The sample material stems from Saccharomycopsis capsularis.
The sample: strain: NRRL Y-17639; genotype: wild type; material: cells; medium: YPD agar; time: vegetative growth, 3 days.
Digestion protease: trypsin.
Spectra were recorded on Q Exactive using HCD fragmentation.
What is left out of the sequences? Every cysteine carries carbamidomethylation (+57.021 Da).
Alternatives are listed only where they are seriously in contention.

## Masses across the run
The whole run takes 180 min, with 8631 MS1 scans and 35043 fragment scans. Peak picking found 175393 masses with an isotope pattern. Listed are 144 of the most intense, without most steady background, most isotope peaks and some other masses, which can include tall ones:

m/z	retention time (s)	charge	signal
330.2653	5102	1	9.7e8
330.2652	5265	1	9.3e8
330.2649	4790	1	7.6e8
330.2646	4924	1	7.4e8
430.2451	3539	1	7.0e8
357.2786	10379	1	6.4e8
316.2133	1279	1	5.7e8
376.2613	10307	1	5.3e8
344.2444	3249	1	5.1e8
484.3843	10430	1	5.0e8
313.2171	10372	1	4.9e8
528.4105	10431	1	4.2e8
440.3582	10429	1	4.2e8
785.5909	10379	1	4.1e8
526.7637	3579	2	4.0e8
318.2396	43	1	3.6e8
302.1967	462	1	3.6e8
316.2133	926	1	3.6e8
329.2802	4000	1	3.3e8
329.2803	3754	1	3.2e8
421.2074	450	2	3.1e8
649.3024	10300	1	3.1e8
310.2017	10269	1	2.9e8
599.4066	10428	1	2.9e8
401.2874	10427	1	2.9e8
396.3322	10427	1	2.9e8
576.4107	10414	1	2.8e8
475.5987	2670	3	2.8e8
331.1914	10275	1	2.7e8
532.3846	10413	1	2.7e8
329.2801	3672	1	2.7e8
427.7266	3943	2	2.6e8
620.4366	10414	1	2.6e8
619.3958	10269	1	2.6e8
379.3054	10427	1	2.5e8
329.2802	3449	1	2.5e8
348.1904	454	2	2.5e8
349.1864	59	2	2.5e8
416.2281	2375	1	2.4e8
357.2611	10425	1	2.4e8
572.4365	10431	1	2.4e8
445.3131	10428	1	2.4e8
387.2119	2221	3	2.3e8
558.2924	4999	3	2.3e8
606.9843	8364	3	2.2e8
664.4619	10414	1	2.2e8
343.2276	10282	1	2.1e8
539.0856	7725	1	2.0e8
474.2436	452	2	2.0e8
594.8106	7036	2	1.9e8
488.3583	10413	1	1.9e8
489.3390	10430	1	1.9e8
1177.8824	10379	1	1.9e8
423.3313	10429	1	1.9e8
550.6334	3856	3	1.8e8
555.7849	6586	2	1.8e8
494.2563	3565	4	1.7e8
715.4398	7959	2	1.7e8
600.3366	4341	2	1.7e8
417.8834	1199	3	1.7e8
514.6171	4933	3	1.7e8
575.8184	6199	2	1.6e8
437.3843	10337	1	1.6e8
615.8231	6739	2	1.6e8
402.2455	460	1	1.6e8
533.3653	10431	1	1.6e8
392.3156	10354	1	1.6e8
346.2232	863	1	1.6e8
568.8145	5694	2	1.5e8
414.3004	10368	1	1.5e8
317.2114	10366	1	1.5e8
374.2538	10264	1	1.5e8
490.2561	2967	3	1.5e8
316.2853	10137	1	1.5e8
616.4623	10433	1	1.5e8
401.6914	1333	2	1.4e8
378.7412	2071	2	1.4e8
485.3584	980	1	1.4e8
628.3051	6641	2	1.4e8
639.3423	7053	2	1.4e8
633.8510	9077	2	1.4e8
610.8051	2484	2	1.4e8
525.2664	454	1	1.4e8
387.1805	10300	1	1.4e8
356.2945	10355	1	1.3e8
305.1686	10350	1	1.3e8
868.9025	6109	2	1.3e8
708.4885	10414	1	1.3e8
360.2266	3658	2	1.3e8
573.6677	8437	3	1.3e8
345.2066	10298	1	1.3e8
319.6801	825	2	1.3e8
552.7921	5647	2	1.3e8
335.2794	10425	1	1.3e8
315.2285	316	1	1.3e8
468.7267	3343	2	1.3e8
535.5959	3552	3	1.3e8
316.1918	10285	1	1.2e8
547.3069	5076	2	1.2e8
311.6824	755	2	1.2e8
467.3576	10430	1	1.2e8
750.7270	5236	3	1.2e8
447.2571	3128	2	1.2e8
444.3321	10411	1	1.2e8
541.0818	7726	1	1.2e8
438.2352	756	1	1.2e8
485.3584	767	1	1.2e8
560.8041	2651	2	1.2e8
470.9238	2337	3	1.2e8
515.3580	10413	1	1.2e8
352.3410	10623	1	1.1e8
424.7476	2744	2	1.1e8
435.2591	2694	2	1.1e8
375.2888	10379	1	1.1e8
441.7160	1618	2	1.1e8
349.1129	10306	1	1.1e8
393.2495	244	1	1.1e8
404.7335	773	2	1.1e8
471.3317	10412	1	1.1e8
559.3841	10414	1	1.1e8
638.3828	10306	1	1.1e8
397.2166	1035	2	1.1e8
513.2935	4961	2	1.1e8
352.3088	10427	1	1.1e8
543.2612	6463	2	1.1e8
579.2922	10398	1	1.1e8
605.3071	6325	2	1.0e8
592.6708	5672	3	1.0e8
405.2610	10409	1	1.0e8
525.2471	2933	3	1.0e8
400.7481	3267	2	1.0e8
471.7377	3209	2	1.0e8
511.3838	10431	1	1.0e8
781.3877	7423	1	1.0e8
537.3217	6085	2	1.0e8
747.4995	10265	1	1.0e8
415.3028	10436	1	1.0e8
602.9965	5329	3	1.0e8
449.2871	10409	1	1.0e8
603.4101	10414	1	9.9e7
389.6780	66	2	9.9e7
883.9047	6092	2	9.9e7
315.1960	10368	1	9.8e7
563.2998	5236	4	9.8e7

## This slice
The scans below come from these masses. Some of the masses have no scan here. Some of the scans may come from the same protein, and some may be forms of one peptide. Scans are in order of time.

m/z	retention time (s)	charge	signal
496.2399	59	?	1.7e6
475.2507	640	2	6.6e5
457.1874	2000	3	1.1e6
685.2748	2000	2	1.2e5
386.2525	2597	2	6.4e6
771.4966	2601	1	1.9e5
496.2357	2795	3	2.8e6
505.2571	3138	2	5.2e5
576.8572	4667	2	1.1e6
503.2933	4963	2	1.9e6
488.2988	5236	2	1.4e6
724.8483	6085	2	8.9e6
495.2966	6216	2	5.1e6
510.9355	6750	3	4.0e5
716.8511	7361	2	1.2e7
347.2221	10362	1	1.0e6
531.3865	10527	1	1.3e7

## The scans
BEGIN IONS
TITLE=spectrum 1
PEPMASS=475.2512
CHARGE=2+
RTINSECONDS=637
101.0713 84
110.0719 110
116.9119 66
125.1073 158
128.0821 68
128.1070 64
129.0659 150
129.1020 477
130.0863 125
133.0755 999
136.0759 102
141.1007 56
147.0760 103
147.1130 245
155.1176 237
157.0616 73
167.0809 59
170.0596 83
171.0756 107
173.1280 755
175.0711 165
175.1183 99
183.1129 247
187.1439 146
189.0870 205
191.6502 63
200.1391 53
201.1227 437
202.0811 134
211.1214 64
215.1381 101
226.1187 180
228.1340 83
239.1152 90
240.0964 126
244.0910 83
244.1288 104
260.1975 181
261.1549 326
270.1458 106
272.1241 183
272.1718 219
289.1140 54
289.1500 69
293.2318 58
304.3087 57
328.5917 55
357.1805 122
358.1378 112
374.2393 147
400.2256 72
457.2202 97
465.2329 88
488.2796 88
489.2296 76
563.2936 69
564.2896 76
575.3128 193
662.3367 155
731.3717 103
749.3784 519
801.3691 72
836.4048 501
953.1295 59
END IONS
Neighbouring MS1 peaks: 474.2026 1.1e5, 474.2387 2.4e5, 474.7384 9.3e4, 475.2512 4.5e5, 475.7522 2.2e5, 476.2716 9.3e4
Matched peaks: a2 (173.1280) | y7 (749.3784) | y8 (836.4048) | y1-H2O (129.1020) | b2 (201.1227) | y2 (261.1549) | b2-H2O (183.1129) | y1 (147.1130) | y5 (575.3128) | SS internal (175.0711) | y6 (662.3367) | y3 (374.2393) | SN internal (202.0811) | y1-NH3 (130.0863) | b4-H2O (357.1805) | b3-H2O (270.1458) | y2-NH3 (244.1288) | y7-H2O (731.3717) | SS-CO internal (147.0760) | y4 (488.2796) | NL internal (228.1340) | SS-H2O internal (157.0616) | SSN internal (289.1140) | NL-CO internal (200.1391)
Match: LSSSSNLNK - very strong
From: Eukaryotic translation initiation factor 3 subunit D (DASC09_011560, A0AAV5QGI7, Saccharomycopsis crataegensis)

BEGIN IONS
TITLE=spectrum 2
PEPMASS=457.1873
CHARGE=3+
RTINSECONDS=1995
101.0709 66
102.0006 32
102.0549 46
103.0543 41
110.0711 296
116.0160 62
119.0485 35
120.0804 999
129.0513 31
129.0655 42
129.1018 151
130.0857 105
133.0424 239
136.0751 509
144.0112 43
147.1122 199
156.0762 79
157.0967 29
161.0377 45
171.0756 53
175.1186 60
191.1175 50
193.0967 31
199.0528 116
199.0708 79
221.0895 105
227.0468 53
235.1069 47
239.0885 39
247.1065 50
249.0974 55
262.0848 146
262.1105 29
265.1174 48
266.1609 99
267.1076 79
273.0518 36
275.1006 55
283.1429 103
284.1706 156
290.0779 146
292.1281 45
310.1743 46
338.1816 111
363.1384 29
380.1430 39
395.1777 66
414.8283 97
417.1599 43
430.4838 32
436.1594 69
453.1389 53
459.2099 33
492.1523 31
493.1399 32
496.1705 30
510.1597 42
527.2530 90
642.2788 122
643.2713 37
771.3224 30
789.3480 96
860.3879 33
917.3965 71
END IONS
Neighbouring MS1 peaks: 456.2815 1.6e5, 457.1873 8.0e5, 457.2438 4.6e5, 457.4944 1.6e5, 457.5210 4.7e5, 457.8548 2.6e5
Matched peaks: imm. F (120.0804) | imm. Y (136.0751) | imm. H (110.0711) | a1 (133.0424) | y1 (147.1122) | y2 (284.1706) | y1-H2O (129.1018) | a2 (262.0848) | b2 (290.0779) | y5 (642.2788) | y1-NH3 (130.0857) | YG internal (221.0895) | y2-H2O (266.1609) | y6 (789.3480) | y4 (527.2530) | EH internal (267.1076) | y8 (917.3965) | GA-CO internal (101.0709) | y6^2 (395.1777) | EH-H2O internal (249.0974) | b3 (453.1389) | imm. E (102.0549) | YGA internal (292.1281) | GA internal (129.0655) | b4 (510.1597) | y8^2 (459.2099) | y7 (860.3879) | b4-H2O (492.1523) | YG-CO internal (193.0967) | y6-H2O (771.3224)
Match: CEYGAFDNEHK - very strong
From: Phosphotransferase (DASC09_051840, A0AAV5QTM5, Saccharomycopsis crataegensis)

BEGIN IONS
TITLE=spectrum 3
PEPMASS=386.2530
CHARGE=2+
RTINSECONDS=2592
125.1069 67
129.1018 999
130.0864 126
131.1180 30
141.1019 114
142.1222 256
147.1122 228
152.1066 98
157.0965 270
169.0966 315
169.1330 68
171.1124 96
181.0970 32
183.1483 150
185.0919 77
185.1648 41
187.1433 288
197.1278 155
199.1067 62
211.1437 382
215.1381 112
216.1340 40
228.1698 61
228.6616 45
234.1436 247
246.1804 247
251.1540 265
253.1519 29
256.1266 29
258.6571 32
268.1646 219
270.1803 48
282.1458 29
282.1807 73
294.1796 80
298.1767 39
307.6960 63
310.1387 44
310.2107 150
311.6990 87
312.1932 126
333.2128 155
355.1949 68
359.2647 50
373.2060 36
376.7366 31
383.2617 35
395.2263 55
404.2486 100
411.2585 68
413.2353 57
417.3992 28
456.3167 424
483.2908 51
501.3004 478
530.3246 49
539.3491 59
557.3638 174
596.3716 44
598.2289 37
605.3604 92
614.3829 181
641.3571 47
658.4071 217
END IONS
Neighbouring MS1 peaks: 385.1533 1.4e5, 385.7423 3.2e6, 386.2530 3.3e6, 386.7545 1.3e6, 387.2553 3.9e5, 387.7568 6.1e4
Matched peaks: y1-H2O (129.1018) | y4 (456.3167) | a2 (187.1433) | y2 (246.1804) | y1 (147.1122) | y6 (658.4071) | y5 (557.3638) | b2-H2O (197.1278) | PLV internal (310.2107) | TPL internal (312.1932) | y1-NH3 (130.0864) | b2 (215.1381) | TPL-H2O internal (294.1796) | TPLV internal (411.2585) | y2-H2O (228.1698) | y5-H2O (539.3491) | b4 (413.2353) | b4-H2O (395.2263) | y3 (359.2647) | y5-H2O^2 (270.1803) | y4^2 (228.6616) | b3-H2O (298.1767)
Match: LTTPLVK - very strong
From: NADH-ubiquinone oxidoreductase 78 kDa subunit, mitochondrial (DASC09_024410, A0AAV5QKI3, Saccharomycopsis crataegensis)

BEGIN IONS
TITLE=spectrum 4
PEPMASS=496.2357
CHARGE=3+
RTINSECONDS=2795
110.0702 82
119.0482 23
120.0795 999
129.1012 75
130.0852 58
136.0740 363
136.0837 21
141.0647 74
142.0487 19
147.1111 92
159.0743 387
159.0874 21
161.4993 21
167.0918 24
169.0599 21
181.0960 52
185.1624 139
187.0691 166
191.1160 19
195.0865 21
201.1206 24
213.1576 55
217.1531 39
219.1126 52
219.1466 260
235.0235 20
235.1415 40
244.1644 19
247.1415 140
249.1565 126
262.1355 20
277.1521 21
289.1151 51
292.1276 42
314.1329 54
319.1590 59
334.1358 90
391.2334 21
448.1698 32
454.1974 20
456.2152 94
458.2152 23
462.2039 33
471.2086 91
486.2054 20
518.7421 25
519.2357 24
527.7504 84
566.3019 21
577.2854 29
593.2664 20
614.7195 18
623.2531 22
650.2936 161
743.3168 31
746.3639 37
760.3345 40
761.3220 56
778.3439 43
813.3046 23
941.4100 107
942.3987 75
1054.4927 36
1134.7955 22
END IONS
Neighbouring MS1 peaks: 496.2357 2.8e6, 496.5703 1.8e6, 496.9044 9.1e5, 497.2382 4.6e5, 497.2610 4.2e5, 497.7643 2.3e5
Matched peaks: imm. F (120.0795) | a2 (159.0743) | imm. Y (136.0740) | FV-CO internal (219.1466) | b2 (187.0691) | y6 (650.2936) | FV internal (247.1415) | VI-CO internal (185.1624) | IY-CO internal (249.1565) | y8 (941.4100) | y4 (456.2152) | y1 (147.1111) | y8^2 (471.2086) | b3 (334.1358) | y9^2 (527.7504) | imm. H (110.0702) | y1-H2O (129.1012) | y3 (319.1590) | y1-NH3 (130.0852) | y7-NH3 (761.3220) | VI internal (213.1576) | y7 (778.3439) | YQ internal (292.1276) | y7-H2O (760.3345) | y9 (1054.4927) | y8-H2O^2 (462.2039) | y10^2 (577.2854) | y9-H2O^2 (518.7421) | GH-CO internal (167.0918) | y9-NH3^2 (519.2357) | b2-H2O (169.0599) | GH internal (195.0865) | IY internal (277.1521) | y2 (262.1355) | y5 (593.2664) | YQGH internal (486.2054)
Match: DAFVIYQGHHGDK - strong
From: NADH-ubiquinone oxidoreductase 78 kDa subunit, mitochondrial (DASC09_024410, A0AAV5QKI3, Saccharomycopsis crataegensis)

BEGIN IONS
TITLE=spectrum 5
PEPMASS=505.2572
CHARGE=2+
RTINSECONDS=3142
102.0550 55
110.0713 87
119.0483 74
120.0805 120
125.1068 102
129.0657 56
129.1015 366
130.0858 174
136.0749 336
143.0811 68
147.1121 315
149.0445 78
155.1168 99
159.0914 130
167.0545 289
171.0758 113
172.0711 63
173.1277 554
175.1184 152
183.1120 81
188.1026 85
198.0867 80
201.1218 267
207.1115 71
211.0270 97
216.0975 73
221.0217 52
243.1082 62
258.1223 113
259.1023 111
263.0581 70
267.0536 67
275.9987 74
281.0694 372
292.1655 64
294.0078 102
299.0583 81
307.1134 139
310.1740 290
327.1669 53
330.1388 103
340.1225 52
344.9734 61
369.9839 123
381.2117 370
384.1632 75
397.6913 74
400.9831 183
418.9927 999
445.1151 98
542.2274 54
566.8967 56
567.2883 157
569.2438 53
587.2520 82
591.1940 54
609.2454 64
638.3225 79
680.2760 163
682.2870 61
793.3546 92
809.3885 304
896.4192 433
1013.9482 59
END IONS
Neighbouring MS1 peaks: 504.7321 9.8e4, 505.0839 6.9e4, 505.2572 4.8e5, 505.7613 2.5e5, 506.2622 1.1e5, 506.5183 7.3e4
Matched peaks: a2 (173.1277) | y8 (896.4192) | y3 (381.2117) | y1-H2O (129.1015) | imm. Y (136.0749) | y1 (147.1121) | y7 (809.3885) | y2 (310.1740) | b2 (201.1218) | y1-NH3 (130.0858) | y4 (567.2883) | imm. W (159.0914) | SGN internal (259.1023) | SGNA internal (330.1388) | b2-H2O (183.1120) | y5 (638.3225) | y2-H2O (292.1655) | GNA internal (243.1082)
Match: LSGNAWAYK - very strong
From: non-specific serine/threonine protein kinase (DASC09_007190, A0AAV5QFE8, Saccharomycopsis crataegensis)

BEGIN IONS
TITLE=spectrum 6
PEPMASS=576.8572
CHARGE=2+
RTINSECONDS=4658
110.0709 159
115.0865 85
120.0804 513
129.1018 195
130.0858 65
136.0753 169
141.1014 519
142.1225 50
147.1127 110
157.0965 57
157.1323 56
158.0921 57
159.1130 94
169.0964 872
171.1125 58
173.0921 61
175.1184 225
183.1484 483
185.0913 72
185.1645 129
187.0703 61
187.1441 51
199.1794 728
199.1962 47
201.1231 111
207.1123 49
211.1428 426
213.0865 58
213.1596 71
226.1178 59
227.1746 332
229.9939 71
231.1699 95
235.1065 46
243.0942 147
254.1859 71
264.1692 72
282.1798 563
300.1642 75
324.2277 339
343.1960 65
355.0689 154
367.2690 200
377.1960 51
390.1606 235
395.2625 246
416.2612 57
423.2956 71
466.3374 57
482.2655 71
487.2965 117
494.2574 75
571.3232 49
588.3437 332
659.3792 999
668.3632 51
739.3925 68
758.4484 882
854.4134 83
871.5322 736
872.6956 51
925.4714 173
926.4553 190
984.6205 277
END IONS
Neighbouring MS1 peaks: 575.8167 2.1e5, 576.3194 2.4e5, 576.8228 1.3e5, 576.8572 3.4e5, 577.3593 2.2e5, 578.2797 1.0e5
Matched peaks: y7 (659.3792) | y8 (758.4484) | b2 (169.0964) | y9 (871.5322) | IL-CO internal (199.1794) | b3 (282.1798) | a2 (141.1014) | PI-CO internal (183.1484) | PI internal (211.1428) | PIL internal (324.2277) | y6 (588.3437) | IL internal (227.1746) | y10 (984.6205) | b4 (395.2625) | y1 (175.1184) | a4 (367.2690) | LV-CO internal (185.1645) | y5 (487.2965) | y3-NH3 (300.1642) | b3-H2O (264.1692) | PILV internal (423.2956) | LV internal (213.1596) | a3 (254.1859) | VATA internal (343.1960) | AT internal (173.0921) | VA internal (171.1125) | y4 (416.2612) | y1-NH3 (158.0921) | y6-NH3 (571.3232)
Match: APILVATAVAAR - very strong
From: RNA helicase (DASC09_000610, A0AAV5QD93, Saccharomycopsis crataegensis)

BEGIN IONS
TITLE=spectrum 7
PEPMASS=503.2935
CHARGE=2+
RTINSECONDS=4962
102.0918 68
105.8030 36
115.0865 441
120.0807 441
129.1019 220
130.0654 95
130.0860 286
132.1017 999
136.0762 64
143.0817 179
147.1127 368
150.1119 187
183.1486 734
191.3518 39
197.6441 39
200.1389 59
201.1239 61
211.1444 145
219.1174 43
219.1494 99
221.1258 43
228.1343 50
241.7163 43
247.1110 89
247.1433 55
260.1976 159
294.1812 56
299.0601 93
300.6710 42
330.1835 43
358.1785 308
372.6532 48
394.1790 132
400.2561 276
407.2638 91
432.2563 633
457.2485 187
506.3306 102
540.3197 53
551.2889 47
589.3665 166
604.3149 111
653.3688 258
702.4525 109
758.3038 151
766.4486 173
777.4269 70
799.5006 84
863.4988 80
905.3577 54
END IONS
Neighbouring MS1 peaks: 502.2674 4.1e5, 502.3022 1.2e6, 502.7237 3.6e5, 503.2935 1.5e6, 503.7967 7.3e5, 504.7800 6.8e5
Matched peaks: y7^2 (432.2563) | a2 (115.0865) | imm. F (120.0807) | y1 (147.1127) | PIM[Oxidation] internal (358.1785) | y1-NH3 (130.0860) | y7-CH4SO^2 (400.2561) | y5 (653.3688) | y1-H2O (129.1019) | PIM[Oxidation]V internal (457.2485) | b2 (143.0817) | y6 (766.4486) | y5-CH4SO (589.3665) | y2 (260.1976) | M[Oxidation]VF internal (394.1790) | PIM[Oxidation]VF internal (604.3149) | y6-CH4SO (702.4525) | y4 (506.3306) | y3 (407.2638) | y7 (863.4988)
Match: AAPIM[Oxidation]VFIK - very strong
From: Monothiol glutaredoxin (DASC09_064200, A0AAV5QX73, Saccharomycopsis crataegensis)

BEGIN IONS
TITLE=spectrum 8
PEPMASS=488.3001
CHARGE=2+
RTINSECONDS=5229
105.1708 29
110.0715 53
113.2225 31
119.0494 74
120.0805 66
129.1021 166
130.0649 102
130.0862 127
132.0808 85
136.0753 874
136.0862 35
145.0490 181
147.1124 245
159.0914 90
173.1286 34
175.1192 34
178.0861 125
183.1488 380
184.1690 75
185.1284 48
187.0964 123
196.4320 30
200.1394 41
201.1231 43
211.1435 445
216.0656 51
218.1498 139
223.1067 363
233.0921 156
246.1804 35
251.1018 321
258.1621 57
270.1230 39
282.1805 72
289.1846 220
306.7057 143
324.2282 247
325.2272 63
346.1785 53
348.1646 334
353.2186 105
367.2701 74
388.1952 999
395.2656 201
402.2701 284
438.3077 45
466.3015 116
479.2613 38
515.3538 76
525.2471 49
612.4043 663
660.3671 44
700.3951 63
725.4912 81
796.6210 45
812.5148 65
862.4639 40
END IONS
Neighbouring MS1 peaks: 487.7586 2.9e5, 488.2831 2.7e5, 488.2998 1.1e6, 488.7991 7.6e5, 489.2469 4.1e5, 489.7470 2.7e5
Matched peaks: imm. Y (136.0753) | y6 (612.4043) | IP internal (211.1435) | IP-CO internal (183.1488) | a2 (223.1067) | b2 (251.1018) | y4 (402.2701) | IPI internal (324.2282) | y1 (147.1124) | y3 (289.1846) | PIIA internal (395.2656) | y1-H2O (129.1021) | b2-H2O (233.0921) | y6^2 (306.7057) | y2 (218.1498) | y1-NH3 (130.0862) | PIIAA internal (466.3015) | y7 (725.4912) | y5 (515.3538) | y8 (812.5148) | b3-H2O (346.1785) | IA internal (185.1284) | y2-NH3 (201.1231) | y2-H2O (200.1394)
Match: YSIPIIAAK - strong
From: RNA helicase (DASC09_000610, A0AAV5QD93, Saccharomycopsis crataegensis)

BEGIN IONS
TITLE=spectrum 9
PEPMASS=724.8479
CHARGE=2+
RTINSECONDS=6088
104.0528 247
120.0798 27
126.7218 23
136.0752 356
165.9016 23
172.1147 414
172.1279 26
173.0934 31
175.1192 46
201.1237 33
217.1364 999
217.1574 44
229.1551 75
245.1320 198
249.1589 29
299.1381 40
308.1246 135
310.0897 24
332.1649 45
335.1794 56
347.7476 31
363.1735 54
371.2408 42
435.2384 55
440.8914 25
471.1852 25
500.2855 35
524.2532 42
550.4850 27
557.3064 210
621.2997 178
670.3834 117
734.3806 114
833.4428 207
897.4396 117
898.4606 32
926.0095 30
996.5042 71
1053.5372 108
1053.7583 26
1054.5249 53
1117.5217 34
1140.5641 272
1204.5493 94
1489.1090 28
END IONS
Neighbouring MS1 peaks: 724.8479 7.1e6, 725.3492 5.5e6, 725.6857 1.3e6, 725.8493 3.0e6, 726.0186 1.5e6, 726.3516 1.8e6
Matched peaks: a2 (217.1364) | imm. Y (136.0752) | y10-CH4SO (1140.5641) | imm. M (104.0528) | y7-CH4SO (833.4428) | b2 (245.1320) | y5 (621.2997) | SGY internal (308.1246) | y6-CH4SO (670.3834) | y7 (897.4396) | y6 (734.3806) | y10 (1204.5493) | y8-CH4SO (996.5042) | y1 (175.1192) | b3 (332.1649) | y9 (1117.5217) | IS internal (201.1237) | SGYY internal (471.1852)
Match: MISGYYLGE[Methyl]VM[Oxidation]R - moderate or MISGYYLGEVM[Oxidation]R[Methyl] - very weak
The doubt is over which residue is modified.
From: Phosphotransferase (DASC09_051840, A0AAV5QTM5, Saccharomycopsis crataegensis)

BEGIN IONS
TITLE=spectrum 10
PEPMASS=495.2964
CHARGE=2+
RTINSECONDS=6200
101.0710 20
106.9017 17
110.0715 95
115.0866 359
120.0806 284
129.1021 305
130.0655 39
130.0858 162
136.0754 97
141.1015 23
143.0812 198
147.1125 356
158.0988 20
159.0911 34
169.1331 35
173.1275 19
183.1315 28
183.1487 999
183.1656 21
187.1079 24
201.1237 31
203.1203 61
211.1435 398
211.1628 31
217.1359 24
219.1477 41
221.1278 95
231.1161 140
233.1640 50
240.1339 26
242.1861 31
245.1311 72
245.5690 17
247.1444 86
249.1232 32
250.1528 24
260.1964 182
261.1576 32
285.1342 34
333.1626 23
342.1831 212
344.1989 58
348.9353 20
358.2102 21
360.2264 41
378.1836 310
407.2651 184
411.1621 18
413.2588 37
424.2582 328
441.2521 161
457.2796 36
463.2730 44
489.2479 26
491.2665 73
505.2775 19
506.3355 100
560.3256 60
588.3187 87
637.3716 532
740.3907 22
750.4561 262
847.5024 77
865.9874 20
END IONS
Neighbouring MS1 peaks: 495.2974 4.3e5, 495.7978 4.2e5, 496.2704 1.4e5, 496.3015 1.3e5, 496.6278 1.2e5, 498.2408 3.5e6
Compared with scan 7, the neutral mass is about 15.99 Da lighter. The peaks in common include scan 7's b2, y1, y2, y3 and y4. Shifted by that mass, divided by the ion's charge: scan 7's y5 to 637.3716, y6 to 750.4561, y7 to 847.5024, y7^2 to 424.2582.
Matched peaks: PI-CO internal (183.1487) | y5 (637.3716) | PI internal (211.1435) | a2 (115.0866) | y1 (147.1125) | y7^2 (424.2582) | MVF internal (378.1836) | y1-H2O (129.1021) | imm. F (120.0806) | y6 (750.4561) | PIM internal (342.1831) | b2 (143.0812) | y3 (407.2651) | y2 (260.1964) | y1-NH3 (130.0858) | PIMV internal (441.2521) | MV internal (231.1161) | y4 (506.3355) | PIMVF internal (588.3187) | VF internal (247.1444) | y7 (847.5024) | IMVF internal (491.2665) | IM internal (245.1311) | MV-CO internal (203.1203) | IMV internal (344.1989) | FI-CO internal (233.1640) | VFI internal (360.2264) | VF-CO internal (219.1477) | FI internal (261.1576) | y2-H2O (242.1861) | b3 (240.1339) | IM-CO internal (217.1359)
Match: AAPIMVFIK - very strong
From: Monothiol glutaredoxin (DASC09_064200, A0AAV5QX73, Saccharomycopsis crataegensis)

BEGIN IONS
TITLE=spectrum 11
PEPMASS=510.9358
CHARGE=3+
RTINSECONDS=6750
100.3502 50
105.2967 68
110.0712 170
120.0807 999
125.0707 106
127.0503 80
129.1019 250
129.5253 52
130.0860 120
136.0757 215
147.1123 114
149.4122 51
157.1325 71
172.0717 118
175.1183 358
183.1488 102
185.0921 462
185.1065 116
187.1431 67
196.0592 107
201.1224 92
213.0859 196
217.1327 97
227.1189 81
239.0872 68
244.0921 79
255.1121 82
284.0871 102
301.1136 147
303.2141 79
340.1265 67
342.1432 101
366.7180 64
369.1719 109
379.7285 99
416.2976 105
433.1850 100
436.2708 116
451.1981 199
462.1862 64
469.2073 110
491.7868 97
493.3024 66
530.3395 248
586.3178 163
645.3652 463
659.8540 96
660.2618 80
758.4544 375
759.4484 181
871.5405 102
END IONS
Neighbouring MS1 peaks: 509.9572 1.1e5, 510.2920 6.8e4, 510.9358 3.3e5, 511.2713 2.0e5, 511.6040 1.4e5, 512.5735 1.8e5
Matched peaks: -
Match: no peptide assigned

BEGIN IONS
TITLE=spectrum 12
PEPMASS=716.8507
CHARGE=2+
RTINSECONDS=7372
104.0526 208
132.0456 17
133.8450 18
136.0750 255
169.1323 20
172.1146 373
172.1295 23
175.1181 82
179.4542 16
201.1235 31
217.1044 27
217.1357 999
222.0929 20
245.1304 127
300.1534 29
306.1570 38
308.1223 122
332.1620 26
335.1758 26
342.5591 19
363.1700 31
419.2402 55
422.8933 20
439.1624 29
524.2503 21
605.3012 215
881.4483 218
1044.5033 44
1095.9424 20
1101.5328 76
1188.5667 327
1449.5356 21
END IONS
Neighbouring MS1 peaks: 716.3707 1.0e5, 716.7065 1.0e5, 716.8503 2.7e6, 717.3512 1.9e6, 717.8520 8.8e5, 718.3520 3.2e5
Matched peaks: a2 (217.1357) | y10 (1188.5667) | imm. Y (136.0750) | y7 (881.4483) | y5 (605.3012) | imm. M (104.0526) | b2 (245.1304) | SGY internal (308.1223) | y1 (175.1181) | y9 (1101.5328) | y8 (1044.5033) | y2 (306.1570) | IS internal (201.1235) | GE[Methyl]V internal (300.1534) | b3 (332.1620)
Match: MISGYYLGE[Methyl]VMR - weak
From: Phosphotransferase (DASC09_051840, A0AAV5QTM5, Saccharomycopsis crataegensis), if the peptide is right

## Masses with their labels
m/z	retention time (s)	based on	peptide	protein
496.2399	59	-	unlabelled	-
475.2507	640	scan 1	LSSSSNLNK	Eukaryotic translation initiation factor 3 subunit D (A0AAV5QGI7)
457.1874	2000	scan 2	CEYGAFDNEHK	Phosphotransferase (A0AAV5QTM5)
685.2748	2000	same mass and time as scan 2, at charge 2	CEYGAFDNEHK	Phosphotransferase (A0AAV5QTM5)
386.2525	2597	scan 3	LTTPLVK	NADH-ubiquinone oxidoreductase 78 kDa subunit, mitochondrial (A0AAV5QKI3)
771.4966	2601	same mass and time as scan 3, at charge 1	LTTPLVK	NADH-ubiquinone oxidoreductase 78 kDa subunit, mitochondrial (A0AAV5QKI3)
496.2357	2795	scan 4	DAFVIYQGHHGDK	NADH-ubiquinone oxidoreductase 78 kDa subunit, mitochondrial (A0AAV5QKI3)
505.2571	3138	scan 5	LSGNAWAYK	non-specific serine/threonine protein kinase (A0AAV5QFE8)
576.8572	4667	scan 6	APILVATAVAAR	RNA helicase (A0AAV5QD93)
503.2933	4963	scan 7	AAPIM[Oxidation]VFIK	Monothiol glutaredoxin (A0AAV5QX73)
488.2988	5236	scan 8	YSIPIIAAK	RNA helicase (A0AAV5QD93)
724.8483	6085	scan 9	MISGYYLGE[Methyl]VM[Oxidation]R (site uncertain)	Phosphotransferase (A0AAV5QTM5)
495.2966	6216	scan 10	AAPIMVFIK	Monothiol glutaredoxin (A0AAV5QX73)
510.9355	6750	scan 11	unlabelled	-
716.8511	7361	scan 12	MISGYYLGE[Methyl]VMR (only a guess)	Phosphotransferase (A0AAV5QTM5), if the peptide is right
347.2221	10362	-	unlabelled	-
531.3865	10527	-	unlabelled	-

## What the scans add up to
- Scans 2 and 9: 2 peptides of Phosphotransferase (DASC09_051840, A0AAV5QTM5, Saccharomycopsis crataegensis). These scans cover residues 267-277 and 303-314 of its 483 residues. Scan 12 may belong here too.
- Scans 3 and 4: 2 peptides of NADH-ubiquinone oxidoreductase 78 kDa subunit, mitochondrial (DASC09_024410, A0AAV5QKI3, Saccharomycopsis crataegensis). These scans cover residues 303-309 and 562-574 of its 728 residues.
- Scans 6 and 8: 2 peptides of RNA helicase (DASC09_000610, A0AAV5QD93, Saccharomycopsis crataegensis). These scans cover residues 187-195 and 468-479 of its 652 residues.